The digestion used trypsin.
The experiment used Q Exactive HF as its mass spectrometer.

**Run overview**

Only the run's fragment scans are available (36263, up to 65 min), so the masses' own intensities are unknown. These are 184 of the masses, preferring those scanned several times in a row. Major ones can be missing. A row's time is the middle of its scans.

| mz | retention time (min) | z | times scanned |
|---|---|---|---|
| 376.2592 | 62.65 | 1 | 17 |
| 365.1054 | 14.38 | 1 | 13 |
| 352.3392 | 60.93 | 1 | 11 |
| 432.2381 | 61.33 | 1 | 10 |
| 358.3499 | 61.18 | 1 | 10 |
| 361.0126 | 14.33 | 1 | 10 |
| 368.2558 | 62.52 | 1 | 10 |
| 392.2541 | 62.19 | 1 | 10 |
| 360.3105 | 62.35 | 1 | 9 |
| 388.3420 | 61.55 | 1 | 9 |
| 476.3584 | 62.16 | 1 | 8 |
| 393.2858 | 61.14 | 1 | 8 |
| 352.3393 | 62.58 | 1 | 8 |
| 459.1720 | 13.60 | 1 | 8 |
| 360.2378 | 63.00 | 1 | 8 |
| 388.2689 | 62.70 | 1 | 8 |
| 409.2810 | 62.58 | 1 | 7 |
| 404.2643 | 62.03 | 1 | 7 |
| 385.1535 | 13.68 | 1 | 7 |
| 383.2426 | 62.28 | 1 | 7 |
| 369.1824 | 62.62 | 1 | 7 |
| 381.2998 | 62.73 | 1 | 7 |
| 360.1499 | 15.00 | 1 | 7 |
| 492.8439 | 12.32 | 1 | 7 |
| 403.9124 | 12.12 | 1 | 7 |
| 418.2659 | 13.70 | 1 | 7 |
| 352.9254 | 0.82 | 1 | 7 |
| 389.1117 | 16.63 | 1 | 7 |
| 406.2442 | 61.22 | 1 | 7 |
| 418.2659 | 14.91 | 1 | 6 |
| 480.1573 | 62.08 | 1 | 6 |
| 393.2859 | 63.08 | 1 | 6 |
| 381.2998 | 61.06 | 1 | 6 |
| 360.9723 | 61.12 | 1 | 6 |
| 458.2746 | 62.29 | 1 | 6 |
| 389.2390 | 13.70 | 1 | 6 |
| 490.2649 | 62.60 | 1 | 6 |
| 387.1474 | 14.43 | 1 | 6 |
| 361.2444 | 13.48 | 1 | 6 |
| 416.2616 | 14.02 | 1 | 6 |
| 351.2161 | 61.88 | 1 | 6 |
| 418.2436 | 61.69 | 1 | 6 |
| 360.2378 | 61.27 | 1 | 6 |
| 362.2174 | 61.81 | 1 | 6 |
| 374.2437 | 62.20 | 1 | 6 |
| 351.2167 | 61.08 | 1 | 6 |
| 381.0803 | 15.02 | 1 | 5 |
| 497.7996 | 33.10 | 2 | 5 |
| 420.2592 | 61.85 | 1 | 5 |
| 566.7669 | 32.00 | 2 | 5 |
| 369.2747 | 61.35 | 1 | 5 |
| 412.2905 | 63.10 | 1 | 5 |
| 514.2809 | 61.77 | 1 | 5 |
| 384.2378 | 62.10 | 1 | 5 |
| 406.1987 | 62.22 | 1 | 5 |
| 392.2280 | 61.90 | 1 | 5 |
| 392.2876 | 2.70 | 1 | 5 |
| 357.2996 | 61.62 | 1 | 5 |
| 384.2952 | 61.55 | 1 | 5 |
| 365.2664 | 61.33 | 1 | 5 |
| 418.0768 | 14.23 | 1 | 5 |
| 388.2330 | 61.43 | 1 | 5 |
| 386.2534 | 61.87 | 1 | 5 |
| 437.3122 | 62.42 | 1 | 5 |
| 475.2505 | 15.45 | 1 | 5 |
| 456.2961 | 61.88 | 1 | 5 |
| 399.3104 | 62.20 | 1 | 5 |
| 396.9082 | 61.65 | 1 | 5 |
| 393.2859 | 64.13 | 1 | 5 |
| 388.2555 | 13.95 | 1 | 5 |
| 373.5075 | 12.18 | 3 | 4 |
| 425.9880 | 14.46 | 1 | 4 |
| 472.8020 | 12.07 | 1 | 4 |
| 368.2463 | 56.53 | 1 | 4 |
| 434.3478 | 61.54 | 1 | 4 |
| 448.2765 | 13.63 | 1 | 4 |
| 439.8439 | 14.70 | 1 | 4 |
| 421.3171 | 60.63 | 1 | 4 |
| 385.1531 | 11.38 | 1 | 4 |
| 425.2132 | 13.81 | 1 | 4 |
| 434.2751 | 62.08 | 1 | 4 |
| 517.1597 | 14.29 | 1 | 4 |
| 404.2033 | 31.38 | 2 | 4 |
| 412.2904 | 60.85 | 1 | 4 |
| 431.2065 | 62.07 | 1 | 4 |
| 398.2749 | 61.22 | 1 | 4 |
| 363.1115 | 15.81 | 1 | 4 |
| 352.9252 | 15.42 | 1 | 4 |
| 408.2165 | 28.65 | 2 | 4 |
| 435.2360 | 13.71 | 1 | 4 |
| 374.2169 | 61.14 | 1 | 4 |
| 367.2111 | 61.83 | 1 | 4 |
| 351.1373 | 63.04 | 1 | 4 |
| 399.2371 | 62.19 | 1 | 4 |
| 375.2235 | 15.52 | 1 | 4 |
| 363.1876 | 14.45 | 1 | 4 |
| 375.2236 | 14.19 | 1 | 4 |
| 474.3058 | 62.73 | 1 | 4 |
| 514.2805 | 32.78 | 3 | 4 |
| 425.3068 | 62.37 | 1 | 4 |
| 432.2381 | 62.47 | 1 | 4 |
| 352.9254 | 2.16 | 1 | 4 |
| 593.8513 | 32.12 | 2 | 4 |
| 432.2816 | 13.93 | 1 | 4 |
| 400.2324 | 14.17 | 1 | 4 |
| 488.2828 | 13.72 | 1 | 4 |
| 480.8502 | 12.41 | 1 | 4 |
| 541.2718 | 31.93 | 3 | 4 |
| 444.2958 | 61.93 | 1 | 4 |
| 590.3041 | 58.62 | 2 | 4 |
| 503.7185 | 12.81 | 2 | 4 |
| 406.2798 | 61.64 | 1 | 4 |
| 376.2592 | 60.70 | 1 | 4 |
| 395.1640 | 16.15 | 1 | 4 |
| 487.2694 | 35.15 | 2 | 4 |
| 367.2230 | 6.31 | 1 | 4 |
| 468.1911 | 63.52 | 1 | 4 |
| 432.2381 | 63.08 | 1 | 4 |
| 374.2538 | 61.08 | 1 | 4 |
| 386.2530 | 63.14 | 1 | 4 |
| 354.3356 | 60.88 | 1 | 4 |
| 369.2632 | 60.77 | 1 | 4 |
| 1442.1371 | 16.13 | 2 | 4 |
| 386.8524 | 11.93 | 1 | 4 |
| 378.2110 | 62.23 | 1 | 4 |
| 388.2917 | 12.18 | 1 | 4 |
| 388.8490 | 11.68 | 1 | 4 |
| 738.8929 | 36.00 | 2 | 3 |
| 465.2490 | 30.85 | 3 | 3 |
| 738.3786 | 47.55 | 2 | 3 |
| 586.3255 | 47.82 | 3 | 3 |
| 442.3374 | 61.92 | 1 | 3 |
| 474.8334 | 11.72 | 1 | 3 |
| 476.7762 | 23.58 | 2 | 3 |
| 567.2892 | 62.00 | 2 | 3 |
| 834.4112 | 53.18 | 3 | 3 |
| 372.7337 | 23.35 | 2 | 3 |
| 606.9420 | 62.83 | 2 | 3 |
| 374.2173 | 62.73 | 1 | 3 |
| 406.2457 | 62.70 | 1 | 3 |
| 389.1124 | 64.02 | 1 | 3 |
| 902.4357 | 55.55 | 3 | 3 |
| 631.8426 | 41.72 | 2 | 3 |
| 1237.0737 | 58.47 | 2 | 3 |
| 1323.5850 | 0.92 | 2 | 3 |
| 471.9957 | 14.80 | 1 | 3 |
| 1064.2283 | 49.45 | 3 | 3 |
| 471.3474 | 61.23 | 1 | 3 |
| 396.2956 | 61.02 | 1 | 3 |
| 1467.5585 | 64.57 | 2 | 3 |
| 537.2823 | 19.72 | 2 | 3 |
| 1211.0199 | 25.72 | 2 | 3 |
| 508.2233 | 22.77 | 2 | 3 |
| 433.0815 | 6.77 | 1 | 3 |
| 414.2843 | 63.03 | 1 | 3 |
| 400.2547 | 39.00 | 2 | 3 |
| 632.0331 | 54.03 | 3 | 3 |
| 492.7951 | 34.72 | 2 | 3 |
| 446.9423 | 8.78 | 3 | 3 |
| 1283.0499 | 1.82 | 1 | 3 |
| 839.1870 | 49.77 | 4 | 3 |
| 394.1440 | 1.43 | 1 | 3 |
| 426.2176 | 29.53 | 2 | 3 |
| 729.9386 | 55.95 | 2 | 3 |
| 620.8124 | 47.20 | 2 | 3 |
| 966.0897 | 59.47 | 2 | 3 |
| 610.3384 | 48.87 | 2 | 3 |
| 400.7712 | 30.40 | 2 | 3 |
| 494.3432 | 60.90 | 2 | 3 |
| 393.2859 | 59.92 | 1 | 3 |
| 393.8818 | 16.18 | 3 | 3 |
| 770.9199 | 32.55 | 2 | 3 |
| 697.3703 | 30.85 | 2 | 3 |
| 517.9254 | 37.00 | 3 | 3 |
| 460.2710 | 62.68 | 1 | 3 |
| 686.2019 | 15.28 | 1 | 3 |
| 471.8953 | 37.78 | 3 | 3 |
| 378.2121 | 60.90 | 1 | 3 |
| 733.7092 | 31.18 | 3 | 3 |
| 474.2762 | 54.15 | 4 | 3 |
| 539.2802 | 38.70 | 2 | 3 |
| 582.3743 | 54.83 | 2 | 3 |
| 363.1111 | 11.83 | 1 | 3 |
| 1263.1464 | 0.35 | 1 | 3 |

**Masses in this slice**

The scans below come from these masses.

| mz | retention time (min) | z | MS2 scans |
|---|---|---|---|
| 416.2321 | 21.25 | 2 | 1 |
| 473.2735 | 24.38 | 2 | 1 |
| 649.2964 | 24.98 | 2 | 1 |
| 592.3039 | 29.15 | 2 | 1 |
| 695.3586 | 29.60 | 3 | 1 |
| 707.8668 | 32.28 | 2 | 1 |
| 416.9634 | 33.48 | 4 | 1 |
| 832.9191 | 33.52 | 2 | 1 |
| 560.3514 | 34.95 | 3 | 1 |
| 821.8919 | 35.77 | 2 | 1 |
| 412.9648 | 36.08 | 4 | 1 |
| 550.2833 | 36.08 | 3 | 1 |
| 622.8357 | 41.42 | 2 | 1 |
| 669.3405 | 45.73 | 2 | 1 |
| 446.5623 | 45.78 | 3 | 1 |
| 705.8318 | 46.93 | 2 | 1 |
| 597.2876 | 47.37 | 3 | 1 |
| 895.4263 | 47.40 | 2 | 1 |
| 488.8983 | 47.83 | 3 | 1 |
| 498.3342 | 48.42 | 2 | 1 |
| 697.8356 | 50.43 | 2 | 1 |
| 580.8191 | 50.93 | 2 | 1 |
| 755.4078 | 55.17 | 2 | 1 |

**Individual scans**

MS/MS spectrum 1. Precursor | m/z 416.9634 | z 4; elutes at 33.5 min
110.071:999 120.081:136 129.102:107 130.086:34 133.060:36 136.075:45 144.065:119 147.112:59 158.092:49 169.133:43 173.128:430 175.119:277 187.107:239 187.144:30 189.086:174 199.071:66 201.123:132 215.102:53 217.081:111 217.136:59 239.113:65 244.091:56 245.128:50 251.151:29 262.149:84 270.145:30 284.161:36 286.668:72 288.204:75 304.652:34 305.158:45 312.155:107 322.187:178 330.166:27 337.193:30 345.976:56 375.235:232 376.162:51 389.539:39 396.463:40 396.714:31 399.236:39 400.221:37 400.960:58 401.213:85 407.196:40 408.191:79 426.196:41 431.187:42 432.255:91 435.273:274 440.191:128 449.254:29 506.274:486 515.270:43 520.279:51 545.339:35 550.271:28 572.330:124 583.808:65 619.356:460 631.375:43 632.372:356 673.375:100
First choice: HTM[Oxidation]IHDQITHLFR
Posterior probability: 0.99
Identified fragments: 175.119 y1; 322.187 y2; 435.273 y3; 572.330 y4; 286.668 y4(2+); 673.375 y5; 337.193 y5(2+); 583.808 y9(2+); 389.539 y9(3+); 239.113 b2; 376.162 b6(2+); 440.191 b7(2+); 158.092 y1-NH3; 305.158 y2-NH3; 449.254 y7-NH3(2+); 506.274 y8-H2O(2+); 431.187 b7-H2O(2+); 400.960 prec-CH4SO(4+); 244.091 int(DQ); 251.151 int(IH); 110.071 H immonium; 120.081 F immonium; 401.213 prec-CH4SO(4+) iso1

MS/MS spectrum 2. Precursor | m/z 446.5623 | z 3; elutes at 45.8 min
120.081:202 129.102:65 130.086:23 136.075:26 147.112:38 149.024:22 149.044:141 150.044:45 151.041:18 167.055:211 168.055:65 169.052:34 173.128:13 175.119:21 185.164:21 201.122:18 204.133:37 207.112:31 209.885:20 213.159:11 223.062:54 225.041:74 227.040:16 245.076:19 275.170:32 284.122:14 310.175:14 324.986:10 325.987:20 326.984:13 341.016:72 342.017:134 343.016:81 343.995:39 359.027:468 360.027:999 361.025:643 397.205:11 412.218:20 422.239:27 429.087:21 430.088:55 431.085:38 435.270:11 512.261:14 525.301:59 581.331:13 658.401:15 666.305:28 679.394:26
First choice: KPADLFDEFAGK
Posterior probability: 0.90
Identified fragments: 147.112 y1; 204.133 y2; 275.170 y3; 422.239 y4; 666.305 y6; 412.218 b4; 525.301 b5; 129.102 y1-H2O; 130.086 y1-NH3; 120.081 F immonium

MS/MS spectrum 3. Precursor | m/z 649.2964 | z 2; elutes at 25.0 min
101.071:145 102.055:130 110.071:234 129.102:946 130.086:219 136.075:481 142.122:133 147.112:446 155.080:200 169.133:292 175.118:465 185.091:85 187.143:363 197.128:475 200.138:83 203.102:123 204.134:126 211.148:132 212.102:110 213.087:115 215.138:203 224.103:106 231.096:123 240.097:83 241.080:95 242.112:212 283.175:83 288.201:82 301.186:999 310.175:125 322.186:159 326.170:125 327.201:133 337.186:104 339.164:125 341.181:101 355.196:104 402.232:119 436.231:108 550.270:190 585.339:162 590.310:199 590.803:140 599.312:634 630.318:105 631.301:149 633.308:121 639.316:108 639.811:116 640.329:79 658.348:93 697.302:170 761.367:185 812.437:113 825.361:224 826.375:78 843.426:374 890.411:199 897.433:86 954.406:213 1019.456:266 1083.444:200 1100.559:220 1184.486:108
First choice: not identified

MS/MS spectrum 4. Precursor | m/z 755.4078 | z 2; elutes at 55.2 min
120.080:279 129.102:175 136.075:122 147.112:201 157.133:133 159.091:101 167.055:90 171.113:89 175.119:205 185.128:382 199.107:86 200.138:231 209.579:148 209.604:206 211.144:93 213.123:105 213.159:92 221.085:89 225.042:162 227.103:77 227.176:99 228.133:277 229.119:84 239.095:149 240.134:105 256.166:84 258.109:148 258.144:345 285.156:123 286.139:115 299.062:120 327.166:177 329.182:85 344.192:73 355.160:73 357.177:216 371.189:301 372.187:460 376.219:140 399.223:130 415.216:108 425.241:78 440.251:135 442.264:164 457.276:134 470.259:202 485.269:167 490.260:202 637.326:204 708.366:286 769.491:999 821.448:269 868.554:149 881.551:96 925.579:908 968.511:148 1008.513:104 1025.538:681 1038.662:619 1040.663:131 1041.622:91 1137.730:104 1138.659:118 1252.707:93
First choice: SGLNIGFLAFNTQK
Posterior probability: 0.99
Identified fragments: 147.112 y1; 376.219 y3; 490.260 y4; 637.326 y5; 708.366 y6; 821.448 y7; 968.511 y8; 1025.538 y9; 258.144 b3; 372.187 b4; 485.269 b5; 129.102 y1-H2O; 1008.513 y9-NH3; 240.134 b3-H2O; 355.160 b4-NH3; 344.192 a4; 457.276 a5; 285.156 int(GLN); 120.080 F immonium

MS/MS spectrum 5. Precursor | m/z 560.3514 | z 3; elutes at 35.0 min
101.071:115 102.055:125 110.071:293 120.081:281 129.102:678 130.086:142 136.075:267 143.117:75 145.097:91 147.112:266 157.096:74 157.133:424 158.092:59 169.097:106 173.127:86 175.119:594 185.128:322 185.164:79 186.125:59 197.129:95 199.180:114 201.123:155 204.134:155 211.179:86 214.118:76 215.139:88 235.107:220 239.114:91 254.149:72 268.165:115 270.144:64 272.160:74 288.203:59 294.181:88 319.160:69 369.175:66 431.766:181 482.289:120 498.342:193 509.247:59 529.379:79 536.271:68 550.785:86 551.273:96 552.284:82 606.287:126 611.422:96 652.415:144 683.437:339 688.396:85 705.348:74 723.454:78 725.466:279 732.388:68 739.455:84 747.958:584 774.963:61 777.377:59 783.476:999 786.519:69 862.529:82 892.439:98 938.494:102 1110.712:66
First choice: IAEVRPQVSGIILKR
Posterior probability: 0.99
Identified fragments: 175.119 y1; 529.379 y4; 786.519 y7; 683.437 y12(2+); 747.958 y13(2+); 783.476 y14(2+); 185.128 b2; 158.092 y1-NH3; 774.963 y14-NH3(2+); 157.133 a2; 101.071 Q immonium; 102.055 E immonium

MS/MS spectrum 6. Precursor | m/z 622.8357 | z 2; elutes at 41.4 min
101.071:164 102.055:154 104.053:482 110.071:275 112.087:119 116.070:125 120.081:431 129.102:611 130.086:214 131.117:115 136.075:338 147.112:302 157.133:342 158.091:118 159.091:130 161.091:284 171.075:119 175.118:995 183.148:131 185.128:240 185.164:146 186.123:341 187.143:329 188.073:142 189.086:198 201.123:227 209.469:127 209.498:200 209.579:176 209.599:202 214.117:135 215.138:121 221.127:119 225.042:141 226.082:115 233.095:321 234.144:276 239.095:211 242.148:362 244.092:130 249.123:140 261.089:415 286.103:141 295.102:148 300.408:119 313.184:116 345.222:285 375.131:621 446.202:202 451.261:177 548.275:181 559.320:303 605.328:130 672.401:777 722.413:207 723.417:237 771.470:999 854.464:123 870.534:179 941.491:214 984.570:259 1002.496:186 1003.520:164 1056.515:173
First choice: MENVVIVDAVR
Posterior probability: 0.99
Identified fragments: 175.118 y1; 345.222 y3; 559.320 y5; 672.401 y6; 771.470 y7; 870.534 y8; 984.570 y9; 261.089 b2; 375.131 b3; 158.091 y1-NH3; 233.095 a2; 313.184 int(NVV); 102.055 E immonium; 104.053 M immonium; 112.087 R-NH3 immonium

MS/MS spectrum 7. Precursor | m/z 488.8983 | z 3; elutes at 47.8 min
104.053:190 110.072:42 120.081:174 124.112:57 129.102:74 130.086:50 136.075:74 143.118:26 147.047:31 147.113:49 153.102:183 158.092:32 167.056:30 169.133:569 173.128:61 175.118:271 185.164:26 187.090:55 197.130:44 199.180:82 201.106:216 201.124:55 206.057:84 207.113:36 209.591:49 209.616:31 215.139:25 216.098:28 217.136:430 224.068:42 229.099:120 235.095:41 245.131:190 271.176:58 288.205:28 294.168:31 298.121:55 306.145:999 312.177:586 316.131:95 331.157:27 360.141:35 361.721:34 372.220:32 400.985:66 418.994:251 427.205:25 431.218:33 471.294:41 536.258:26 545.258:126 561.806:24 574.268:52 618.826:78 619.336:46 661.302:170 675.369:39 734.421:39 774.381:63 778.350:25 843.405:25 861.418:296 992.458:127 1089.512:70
First choice: LMMPMSLSFDHR
Posterior probability: 0.99
Identified fragments: 175.118 y1; 312.177 y2; 427.205 y3; 574.268 y4; 661.302 y5; 331.157 y5(2+); 774.381 y6; 861.418 y7; 431.218 y7(2+); 992.458 y8; 1089.512 y9; 545.258 y9(2+); 245.131 b2; 158.092 y1-NH3; 294.168 y2-H2O; 843.405 y7-H2O; 536.258 y9-H2O(2+); 217.136 a2; 173.128 int(SL-CO); 201.106 int(MP-CO); 201.124 int(SL); 229.099 int(MP); 298.121 int(PMS-H2O); 316.131 int(PMS); 360.141 int(MMP); 104.053 M immonium; 110.072 H immonium; 120.081 F immonium

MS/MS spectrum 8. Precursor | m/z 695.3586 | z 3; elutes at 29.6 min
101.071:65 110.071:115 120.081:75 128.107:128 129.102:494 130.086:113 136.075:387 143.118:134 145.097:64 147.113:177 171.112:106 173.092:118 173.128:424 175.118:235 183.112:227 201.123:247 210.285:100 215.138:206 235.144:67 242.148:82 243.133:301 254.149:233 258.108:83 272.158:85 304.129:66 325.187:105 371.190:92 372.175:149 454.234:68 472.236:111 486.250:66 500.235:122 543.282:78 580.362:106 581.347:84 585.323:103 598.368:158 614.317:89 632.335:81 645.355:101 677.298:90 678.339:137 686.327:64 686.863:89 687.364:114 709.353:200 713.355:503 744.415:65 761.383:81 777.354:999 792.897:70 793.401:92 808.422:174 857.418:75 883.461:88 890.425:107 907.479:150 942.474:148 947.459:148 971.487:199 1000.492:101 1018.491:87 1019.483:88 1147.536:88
First choice: VTAVEAKEDGIYVTM[Oxidation]EGKK
Posterior probability: 0.99
Identified fragments: 147.113 y1; 709.353 y6; 808.422 y7; 971.487 y8; 486.250 y8(2+); 792.897 y14(2+); 857.418 y15(2+); 942.474 y17(2+); 201.123 b2; 272.158 b3; 472.236 b9(2+); 1000.492 b10; 129.102 y1-H2O; 130.086 y1-NH3; 645.355 y6-CH4SO; 183.112 b2-H2O; 254.149 b3-H2O; 173.128 a2; 371.190 int(AVEA); 136.075 Y immonium; 793.401 y14(2+) iso1
Looks chimeric with: LEEAGIPTQM[Oxidation]ER/2 at m/z 695.34, with 175.118 y1; 243.133 b2; 372.175 b3; 500.235 b5; 777.354 y6; 947.459 y8; 1018.491 y9; 1147.536 y10

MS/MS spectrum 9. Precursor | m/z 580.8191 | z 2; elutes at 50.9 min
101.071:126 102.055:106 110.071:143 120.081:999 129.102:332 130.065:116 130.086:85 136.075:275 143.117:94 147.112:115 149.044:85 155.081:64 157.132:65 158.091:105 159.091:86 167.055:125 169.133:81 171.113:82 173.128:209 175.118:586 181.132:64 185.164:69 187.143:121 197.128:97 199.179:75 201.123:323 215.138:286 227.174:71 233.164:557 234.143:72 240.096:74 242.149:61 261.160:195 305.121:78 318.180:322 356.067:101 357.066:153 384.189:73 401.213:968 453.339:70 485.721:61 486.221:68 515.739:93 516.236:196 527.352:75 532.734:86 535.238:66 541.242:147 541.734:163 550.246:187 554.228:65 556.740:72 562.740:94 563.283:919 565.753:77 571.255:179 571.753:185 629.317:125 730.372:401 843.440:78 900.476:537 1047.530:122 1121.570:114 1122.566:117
First choice: LFGLTIDPER
Posterior probability: 0.99
Identified fragments: 175.118 y1; 401.213 y3; 516.236 y4; 629.317 y5; 730.372 y6; 900.476 y8; 1047.530 y9; 261.160 b2; 318.180 b3; 158.091 y1-NH3; 384.189 y3-NH3; 233.164 a2; 143.117 int(GL-CO); 171.113 int(GL); 187.143 int(LT-CO); 197.128 int(LT-H2O); 215.138 int(LT); 102.055 E immonium; 120.081 F immonium

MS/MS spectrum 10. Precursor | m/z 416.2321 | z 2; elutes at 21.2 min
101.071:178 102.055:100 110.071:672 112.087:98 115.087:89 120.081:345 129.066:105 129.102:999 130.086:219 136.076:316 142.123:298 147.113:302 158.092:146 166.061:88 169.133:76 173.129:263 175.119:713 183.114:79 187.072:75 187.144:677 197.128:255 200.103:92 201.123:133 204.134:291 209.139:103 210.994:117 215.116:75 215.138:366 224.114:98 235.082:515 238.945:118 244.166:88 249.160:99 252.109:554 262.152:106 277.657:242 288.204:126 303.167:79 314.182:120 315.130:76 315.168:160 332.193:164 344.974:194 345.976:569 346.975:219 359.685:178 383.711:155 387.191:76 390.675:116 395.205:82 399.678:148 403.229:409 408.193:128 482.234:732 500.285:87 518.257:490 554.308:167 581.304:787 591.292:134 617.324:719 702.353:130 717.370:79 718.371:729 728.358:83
First choice: ITVDAQGK
Posterior probability: 0.99
Identified fragments: 147.113 y1; 204.134 y2; 332.193 y3; 403.229 y4; 518.257 y5; 617.324 y6; 718.371 y7; 215.138 b2; 129.102 y1-H2O; 130.086 y1-NH3; 314.182 y3-H2O; 315.168 y3-NH3; 197.128 b2-H2O; 187.144 a2; 315.130 int(DAQ); 101.071 Q immonium

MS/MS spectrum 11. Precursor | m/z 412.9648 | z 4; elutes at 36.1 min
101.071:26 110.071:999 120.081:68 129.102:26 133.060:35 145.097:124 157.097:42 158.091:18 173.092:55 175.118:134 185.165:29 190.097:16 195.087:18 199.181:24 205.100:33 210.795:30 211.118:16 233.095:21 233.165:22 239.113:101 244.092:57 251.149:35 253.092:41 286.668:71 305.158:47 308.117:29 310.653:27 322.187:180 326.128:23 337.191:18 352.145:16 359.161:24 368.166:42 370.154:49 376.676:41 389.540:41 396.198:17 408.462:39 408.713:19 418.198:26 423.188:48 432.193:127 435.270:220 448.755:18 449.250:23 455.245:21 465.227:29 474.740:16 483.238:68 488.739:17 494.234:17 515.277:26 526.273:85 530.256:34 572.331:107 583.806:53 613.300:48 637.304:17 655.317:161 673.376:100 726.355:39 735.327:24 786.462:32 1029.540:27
Against scan 1, the neutral mass is about 15.99 Da lighter. The peaks in common include that scan's y2, y3, y4, y4(2+), y5, y5(2+), y9(2+) and y9(3+). Shifted by that mass, divided by the ion's charge: scan 1's b6(2+) to 368.166, b7(2+) to 432.193.
First choice: HTMIHDQITHLFR
Posterior probability: 0.99
Identified fragments: 175.118 y1; 322.187 y2; 435.270 y3; 572.331 y4; 286.668 y4(2+); 673.376 y5; 337.191 y5(2+); 786.462 y6; 1029.540 y8; 515.277 y8(2+); 583.806 y9(2+); 389.540 y9(3+); 239.113 b2; 370.154 b3; 483.238 b4; 310.653 b5(2+); 735.327 b6; 368.166 b6(2+); 432.193 b7(2+); 488.739 b8(2+); 158.091 y1-NH3; 305.158 y2-NH3; 448.755 y7-H2O(2+); 449.250 y7-NH3(2+); 352.145 b3-H2O; 465.227 b4-H2O; 359.161 b6-H2O(2+); 423.188 b7-H2O(2+); 530.256 b9-H2O(2+); 211.118 a2; 455.245 a4; 408.462 prec-H2O(4+); 408.713 prec-NH3(4+); 205.100 int(TM-CO); 233.095 int(TM); 244.092 int(DQ); 251.149 int(IH); 253.092 int(HD); 494.234 int(IHDQ); 101.071 Q immonium; 110.071 H immonium; 120.081 F immonium

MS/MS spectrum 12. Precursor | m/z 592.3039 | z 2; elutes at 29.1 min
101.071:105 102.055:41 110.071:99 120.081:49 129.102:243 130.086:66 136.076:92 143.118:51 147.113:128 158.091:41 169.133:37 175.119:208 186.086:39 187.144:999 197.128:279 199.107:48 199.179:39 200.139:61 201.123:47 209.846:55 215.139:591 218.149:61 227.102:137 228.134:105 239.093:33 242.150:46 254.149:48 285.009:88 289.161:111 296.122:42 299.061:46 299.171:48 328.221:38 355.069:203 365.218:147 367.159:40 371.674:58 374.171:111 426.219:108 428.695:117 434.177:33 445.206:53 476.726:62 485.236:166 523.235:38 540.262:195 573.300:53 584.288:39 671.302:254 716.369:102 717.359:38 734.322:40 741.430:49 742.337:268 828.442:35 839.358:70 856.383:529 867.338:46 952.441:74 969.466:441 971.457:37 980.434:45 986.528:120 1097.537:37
First choice: TLLNAMNHGGR
Posterior probability: 0.99
Identified fragments: 175.119 y1; 289.161 y3; 426.219 y4; 540.262 y5; 671.302 y6; 742.337 y7; 371.674 y7(2+); 856.383 y8; 428.695 y8(2+); 969.466 y9; 485.236 y9(2+); 215.139 b2; 328.221 b3; 158.091 y1-NH3; 523.235 y5-NH3; 839.358 y8-NH3; 952.441 y9-NH3; 476.726 y9-NH3(2+); 197.128 b2-H2O; 187.144 a2; 186.086 int(NA); 200.139 int(LN-CO); 228.134 int(LN); 299.171 int(LNA); 110.071 H immonium

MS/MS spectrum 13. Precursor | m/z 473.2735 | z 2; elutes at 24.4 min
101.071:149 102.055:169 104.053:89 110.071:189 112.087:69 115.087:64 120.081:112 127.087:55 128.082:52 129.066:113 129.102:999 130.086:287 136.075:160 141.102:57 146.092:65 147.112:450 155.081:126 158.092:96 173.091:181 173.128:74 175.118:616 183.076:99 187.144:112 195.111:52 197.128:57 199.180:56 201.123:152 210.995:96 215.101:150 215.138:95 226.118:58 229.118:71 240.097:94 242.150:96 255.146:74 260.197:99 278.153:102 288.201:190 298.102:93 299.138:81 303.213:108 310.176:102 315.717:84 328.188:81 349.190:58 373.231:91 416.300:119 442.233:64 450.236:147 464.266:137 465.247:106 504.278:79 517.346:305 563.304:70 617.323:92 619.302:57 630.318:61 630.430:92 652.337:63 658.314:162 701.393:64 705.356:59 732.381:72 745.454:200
First choice: EADLTLKR
Posterior probability: 0.99
Identified fragments: 175.118 y1; 303.213 y2; 416.300 y3; 517.346 y4; 630.430 y5; 315.717 y5(2+); 745.454 y6; 373.231 y6(2+); 158.092 y1-NH3; 183.076 b2-H2O; 298.102 b3-H2O; 102.055 a1; 173.091 a2; 464.266 prec-H2O(2+); 112.087 R-NH3 immonium

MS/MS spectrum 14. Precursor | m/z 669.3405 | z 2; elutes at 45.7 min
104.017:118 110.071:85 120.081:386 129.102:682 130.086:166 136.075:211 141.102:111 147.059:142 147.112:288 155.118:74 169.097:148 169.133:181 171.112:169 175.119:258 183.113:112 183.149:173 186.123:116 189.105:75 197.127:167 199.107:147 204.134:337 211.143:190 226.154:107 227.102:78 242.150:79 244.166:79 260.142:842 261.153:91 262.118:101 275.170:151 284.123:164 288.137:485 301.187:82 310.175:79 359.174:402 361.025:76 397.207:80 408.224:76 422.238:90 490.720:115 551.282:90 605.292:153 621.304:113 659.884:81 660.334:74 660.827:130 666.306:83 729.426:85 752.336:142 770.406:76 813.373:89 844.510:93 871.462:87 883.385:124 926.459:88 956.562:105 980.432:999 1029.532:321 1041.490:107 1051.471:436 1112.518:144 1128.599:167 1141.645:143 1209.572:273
The same neutral mass as scan 2, in a different charge state and at about the same time. The peaks in common include scan 2's y1, y2, y3, y4 and y6.
First choice: KPADLFDEFAGK
Posterior probability: 0.99
Identified fragments: 147.112 y1; 204.134 y2; 275.170 y3; 422.238 y4; 551.282 y5; 666.306 y6; 813.373 y7; 926.459 y8; 1041.490 y9; 1112.518 y10; 1209.572 y11; 605.292 y11(2+); 226.154 b2; 129.102 y1-H2O; 130.086 y1-NH3; 186.123 y2-H2O; 660.334 prec-H2O(2+); 660.827 prec-NH3(2+); 284.123 int(PAD); 397.207 int(PADL); 120.081 F immonium

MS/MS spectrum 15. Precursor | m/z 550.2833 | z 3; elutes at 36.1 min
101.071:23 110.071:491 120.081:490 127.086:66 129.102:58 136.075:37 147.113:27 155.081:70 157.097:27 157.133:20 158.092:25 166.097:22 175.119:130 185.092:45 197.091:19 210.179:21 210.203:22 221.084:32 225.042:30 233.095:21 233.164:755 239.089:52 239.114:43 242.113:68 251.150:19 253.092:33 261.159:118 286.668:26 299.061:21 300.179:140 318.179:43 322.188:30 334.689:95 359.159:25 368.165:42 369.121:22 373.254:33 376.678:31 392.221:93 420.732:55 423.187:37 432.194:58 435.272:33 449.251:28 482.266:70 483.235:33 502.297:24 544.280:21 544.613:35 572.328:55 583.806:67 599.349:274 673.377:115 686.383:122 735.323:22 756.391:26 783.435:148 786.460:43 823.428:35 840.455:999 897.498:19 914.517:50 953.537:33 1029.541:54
The same neutral mass as scan 11, in a different charge state and at about the same time. The peaks in common include scan 11's y2, y3, y4, y4(2+), y5, y6, y8 and y9(2+).
First choice: HTMIHDQITHLFR
Posterior probability: 0.99
Identified fragments: 175.119 y1; 322.188 y2; 435.272 y3; 572.328 y4; 286.668 y4(2+); 673.377 y5; 786.460 y6; 914.517 y7; 1029.541 y8; 583.806 y9(2+); 756.391 y12(2+); 239.114 b2; 483.235 b4; 735.323 b6; 368.165 b6(2+); 432.194 b7(2+); 158.092 y1-NH3; 897.498 y7-NH3; 449.251 y7-NH3(2+); 359.159 b6-H2O(2+); 423.187 b7-H2O(2+); 544.280 prec-H2O(3+); 544.613 prec-NH3(3+); 101.071 Q immonium; 110.071 H immonium; 120.081 F immonium
Looks chimeric with: FIGPSPEVVR/2 at m/z 550.81, with 261.159 b2; 318.179 b3; 373.254 y3; 502.297 y4; 599.349 y5; 686.383 y6; 783.435 y7; 840.455 y8; 953.537 y9

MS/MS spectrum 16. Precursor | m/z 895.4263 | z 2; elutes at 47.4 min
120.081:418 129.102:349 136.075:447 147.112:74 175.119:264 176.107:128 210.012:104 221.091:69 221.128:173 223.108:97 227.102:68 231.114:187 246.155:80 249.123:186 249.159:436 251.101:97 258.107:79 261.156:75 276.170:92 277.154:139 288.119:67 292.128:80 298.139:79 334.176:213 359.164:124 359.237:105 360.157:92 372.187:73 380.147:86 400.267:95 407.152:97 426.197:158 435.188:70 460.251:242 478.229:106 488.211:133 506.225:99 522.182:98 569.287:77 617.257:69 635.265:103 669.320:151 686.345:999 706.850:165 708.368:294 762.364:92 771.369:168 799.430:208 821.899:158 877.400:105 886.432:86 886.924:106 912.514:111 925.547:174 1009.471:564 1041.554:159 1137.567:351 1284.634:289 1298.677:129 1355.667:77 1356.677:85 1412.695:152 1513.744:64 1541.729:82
First choice: FTEGAFKDWGYELAR
Posterior probability: 0.90
Identified fragments: 175.119 y1; 246.155 y2; 359.237 y3; 708.368 y6; 1009.471 y8; 1137.567 y9; 569.287 y9(2+); 1284.634 y10; 1355.667 y11; 1412.695 y12; 706.850 y12(2+); 1541.729 y13; 771.369 y13(2+); 821.899 y14(2+); 249.123 b2; 435.188 b4; 506.225 b5; 762.364 y13-H2O(2+); 231.114 b2-H2O; 360.157 b3-H2O; 488.211 b5-H2O; 221.128 a2; 478.229 a5; 886.432 prec-H2O(2+); 886.924 prec-NH3(2+); 221.091 int(GY); 258.107 int(EGA); 276.170 int(FK); 288.119 int(TEG); 120.081 F immonium; 136.075 Y immonium; 1356.677 y11 iso1

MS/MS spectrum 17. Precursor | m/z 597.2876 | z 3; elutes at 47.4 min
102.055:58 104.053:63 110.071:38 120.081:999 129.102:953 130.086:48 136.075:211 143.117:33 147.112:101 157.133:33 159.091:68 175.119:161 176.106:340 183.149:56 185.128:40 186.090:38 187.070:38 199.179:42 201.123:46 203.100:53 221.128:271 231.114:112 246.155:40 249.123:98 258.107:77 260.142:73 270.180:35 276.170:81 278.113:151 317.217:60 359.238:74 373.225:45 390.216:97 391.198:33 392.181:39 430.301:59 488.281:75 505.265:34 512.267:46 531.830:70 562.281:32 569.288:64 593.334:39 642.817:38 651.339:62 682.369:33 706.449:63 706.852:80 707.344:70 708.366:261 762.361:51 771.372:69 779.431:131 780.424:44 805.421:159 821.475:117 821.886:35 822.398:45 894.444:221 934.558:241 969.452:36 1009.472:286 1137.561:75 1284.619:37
Same neutral mass as scan 16, in a different charge state and at about the same time. Recurring here: that scan's y6, y8, y9, y9(2+), y10, y12(2+), y13(2+) and y14(2+).
First choice: FTEGAFKDWGYELAR
Posterior probability: 0.99
Identified fragments: 175.119 y1; 246.155 y2; 359.238 y3; 488.281 y4; 651.339 y5; 708.366 y6; 894.444 y7; 1009.472 y8; 1137.561 y9; 569.288 y9(2+); 1284.619 y10; 642.817 y10(2+); 706.852 y12(2+); 771.372 y13(2+); 821.886 y14(2+); 249.123 b2; 391.198 b7(2+); 762.361 y13-H2O(2+); 231.114 b2-H2O; 221.128 a2; 157.133 int(LA-CO); 185.128 int(LA); 187.070 int(EG); 258.107 int(EGA); 276.170 int(FK); 102.055 E immonium; 120.081 F immonium; 136.075 Y immonium; 159.091 W immonium
Looks chimeric with: MKLDYILGLK/2 at m/z 597.35, with 147.112 y1; 260.142 b2; 317.217 y3; 373.225 b3; 430.301 y4; 706.449 y6; 821.475 y7; 934.558 y8

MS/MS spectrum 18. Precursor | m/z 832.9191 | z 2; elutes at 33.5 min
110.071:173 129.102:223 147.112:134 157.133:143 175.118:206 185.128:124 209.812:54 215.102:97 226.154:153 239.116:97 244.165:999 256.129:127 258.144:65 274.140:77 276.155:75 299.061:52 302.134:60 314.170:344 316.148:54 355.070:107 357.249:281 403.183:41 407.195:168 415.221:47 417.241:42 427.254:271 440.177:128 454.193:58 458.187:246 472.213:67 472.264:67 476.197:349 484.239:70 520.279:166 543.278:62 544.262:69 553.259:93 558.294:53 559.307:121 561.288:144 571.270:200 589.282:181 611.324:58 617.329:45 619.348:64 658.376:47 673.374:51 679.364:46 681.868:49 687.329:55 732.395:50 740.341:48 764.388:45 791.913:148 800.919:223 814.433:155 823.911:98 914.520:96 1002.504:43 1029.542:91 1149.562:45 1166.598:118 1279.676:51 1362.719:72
Same neutral mass as scan 1, in a different charge state and at about the same time. Shared peaks include scan 1's b2, y1 and y5.
First choice: HTM[Oxidation]IHDQITHLFR
Posterior probability: 0.90
Identified fragments: 175.118 y1; 673.374 y5; 914.520 y7; 1029.542 y8; 1166.598 y9; 1279.676 y10; 764.388 y12(2+); 239.116 b2; 1149.562 y9-NH3; 1362.719 y11-CH4SO; 800.919 prec-CH4SO(2+); 823.911 prec-H2O(2+); 110.071 H immonium

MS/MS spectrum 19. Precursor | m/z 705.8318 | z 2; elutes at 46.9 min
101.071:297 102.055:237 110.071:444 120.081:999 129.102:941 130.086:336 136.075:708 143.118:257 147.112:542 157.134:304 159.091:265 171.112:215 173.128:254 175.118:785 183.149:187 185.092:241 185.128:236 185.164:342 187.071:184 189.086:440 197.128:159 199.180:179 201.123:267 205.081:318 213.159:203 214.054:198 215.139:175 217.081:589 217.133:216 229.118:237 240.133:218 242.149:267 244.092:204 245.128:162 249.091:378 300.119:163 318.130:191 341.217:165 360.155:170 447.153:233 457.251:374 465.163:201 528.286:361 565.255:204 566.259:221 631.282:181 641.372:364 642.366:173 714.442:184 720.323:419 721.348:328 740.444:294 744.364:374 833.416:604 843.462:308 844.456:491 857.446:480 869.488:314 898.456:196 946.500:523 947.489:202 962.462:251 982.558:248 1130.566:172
First choice: SETM[Oxidation]ILRDPFDA
Posterior probability: 0.99
Identified fragments: 205.081 y2; 720.323 y6; 833.416 y7; 946.500 y8; 217.081 b2; 318.130 b3; 465.163 b4; 962.462 b8; 187.071 y2-H2O; 300.119 b3-H2O; 447.153 b4-H2O; 898.456 b8-CH4SO; 189.086 a2; 360.155 int(DPF); 102.055 E immonium; 120.081 F immonium

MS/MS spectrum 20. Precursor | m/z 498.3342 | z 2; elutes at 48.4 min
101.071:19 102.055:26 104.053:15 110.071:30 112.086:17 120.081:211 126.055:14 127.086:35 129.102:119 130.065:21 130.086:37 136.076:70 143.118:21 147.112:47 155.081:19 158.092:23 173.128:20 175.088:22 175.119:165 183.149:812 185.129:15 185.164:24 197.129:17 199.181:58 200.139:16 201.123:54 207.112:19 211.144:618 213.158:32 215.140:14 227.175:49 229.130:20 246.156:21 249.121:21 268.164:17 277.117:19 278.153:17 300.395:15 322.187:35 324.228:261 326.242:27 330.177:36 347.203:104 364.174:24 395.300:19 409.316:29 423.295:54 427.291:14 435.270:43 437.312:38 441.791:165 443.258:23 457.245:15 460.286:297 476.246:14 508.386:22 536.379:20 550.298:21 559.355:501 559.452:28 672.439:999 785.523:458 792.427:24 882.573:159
First choice: LPILVLTAR
Posterior probability: 0.99
Identified fragments: 175.119 y1; 246.156 y2; 347.203 y3; 460.286 y4; 559.355 y5; 672.439 y6; 785.523 y7; 882.573 y8; 441.791 y8(2+); 211.144 b2; 324.228 b3; 437.312 b4; 536.379 b5; 158.092 y1-NH3; 229.130 y2-NH3; 330.177 y3-NH3; 443.258 y4-NH3; 183.149 a2; 409.316 a4; 508.386 a5; 185.164 int(LV-CO); 197.129 int(LT-H2O); 199.181 int(IL-CO); 213.158 int(LV); 215.140 int(LT); 227.175 int(IL); 326.242 int(ILV); 423.295 int(PILV); 427.291 int(LVLT); 112.086 R-NH3 immonium

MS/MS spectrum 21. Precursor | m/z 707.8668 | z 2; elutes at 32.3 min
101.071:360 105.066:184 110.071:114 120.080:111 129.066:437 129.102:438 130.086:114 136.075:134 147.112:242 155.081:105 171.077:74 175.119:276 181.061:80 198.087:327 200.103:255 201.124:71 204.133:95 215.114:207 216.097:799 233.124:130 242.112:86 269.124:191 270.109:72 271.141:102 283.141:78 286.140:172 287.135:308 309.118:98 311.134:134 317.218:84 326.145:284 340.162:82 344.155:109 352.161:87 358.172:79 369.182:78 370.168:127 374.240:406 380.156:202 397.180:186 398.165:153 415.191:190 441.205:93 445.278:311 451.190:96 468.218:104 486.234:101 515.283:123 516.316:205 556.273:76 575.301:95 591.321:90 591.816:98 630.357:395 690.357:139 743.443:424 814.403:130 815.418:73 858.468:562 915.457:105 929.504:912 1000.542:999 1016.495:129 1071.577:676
First choice: GASQAAADINAAGGIK
Posterior probability: 0.99
Identified fragments: 147.112 y1; 317.218 y3; 374.240 y4; 445.278 y5; 516.316 y6; 630.357 y7; 743.443 y8; 858.468 y9; 929.504 y10; 1000.542 y11; 1071.577 y12; 129.066 b2; 216.097 b3; 344.155 b4; 415.191 b5; 486.234 b6; 129.102 y1-H2O; 130.086 y1-NH3; 591.321 y13-H2O(2+); 591.816 y13-NH3(2+); 198.087 b3-H2O; 326.145 b4-H2O; 397.180 b5-H2O; 398.165 b5-NH3; 468.218 b6-H2O; 101.071 a2; 200.103 int(QA); 269.124 int(ASQ-H2O); 271.141 int(QAA); 287.135 int(ASQ); 358.172 int(ASQA)

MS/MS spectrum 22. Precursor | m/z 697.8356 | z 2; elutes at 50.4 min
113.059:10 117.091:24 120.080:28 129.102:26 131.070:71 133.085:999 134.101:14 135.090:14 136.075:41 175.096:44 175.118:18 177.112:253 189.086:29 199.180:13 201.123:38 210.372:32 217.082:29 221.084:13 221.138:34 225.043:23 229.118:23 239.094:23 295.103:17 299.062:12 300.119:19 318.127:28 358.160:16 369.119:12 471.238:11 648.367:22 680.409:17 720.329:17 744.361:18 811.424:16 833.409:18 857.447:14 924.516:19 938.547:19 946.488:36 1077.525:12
Compared with scan 19, the neutral mass is about 15.99 Da lighter. The peaks in common include scan 19's b2, b3, y6, y7 and y8.
First choice: SETMILRDPFDA
Posterior probability: 0.90
Identified fragments: 720.329 y6; 833.409 y7; 946.488 y8; 1077.525 y9; 217.082 b2; 318.127 b3; 300.119 b3-H2O; 189.086 a2; 120.080 F immonium

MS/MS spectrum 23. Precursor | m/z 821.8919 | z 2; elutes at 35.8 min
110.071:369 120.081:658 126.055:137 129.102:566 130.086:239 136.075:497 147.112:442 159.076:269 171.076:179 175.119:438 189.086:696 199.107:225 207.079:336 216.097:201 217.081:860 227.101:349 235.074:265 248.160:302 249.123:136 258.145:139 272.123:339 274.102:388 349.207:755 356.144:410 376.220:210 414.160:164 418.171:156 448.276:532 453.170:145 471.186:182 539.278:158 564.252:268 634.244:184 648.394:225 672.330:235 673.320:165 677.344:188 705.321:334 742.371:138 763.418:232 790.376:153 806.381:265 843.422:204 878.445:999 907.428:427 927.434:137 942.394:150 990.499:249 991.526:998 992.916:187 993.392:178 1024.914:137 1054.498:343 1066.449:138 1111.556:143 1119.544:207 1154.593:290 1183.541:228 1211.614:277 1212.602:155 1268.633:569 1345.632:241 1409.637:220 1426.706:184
First choice: SEGTGGYIDDTVVTTK
Posterior probability: 0.99
Identified fragments: 147.112 y1; 248.160 y2; 349.207 y3; 448.276 y4; 648.394 y6; 763.418 y7; 878.445 y8; 991.526 y9; 1154.593 y10; 1211.614 y11; 1268.633 y12; 1426.706 y14; 217.081 b2; 274.102 b3; 129.102 y1-H2O; 130.086 y1-NH3; 414.160 b5-H2O; 471.186 b6-H2O; 634.244 b7-H2O; 189.086 a2; 159.076 int(GT); 216.097 int(GTG); 136.075 Y immonium

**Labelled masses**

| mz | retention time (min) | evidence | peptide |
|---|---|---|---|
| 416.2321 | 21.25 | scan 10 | ITVDAQGK |
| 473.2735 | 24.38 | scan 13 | EADLTLKR |
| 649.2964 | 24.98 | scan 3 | no label |
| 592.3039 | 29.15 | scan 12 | TLLNAMNHGGR |
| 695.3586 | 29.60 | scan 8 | VTAVEAKEDGIYVTM[Oxidation]EGKK |
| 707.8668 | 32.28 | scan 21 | GASQAAADINAAGGIK |
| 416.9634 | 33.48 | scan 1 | HTM[Oxidation]IHDQITHLFR |
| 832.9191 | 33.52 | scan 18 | HTM[Oxidation]IHDQITHLFR |
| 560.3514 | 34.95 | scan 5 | IAEVRPQVSGIILKR |
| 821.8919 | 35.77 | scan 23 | SEGTGGYIDDTVVTTK |
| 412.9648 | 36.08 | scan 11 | HTMIHDQITHLFR |
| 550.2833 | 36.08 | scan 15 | HTMIHDQITHLFR |
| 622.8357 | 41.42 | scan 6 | MENVVIVDAVR |
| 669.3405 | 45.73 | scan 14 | KPADLFDEFAGK |
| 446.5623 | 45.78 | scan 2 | KPADLFDEFAGK |
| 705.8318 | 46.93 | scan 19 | SETM[Oxidation]ILRDPFDA |
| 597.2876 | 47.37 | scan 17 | FTEGAFKDWGYELAR |
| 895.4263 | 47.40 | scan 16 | FTEGAFKDWGYELAR |
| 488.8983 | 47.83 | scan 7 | LMMPMSLSFDHR |
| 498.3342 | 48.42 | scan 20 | LPILVLTAR |
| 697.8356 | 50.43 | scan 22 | SETMILRDPFDA |
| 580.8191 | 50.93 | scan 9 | LFGLTIDPER |
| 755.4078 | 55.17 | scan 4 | SGLNIGFLAFNTQK |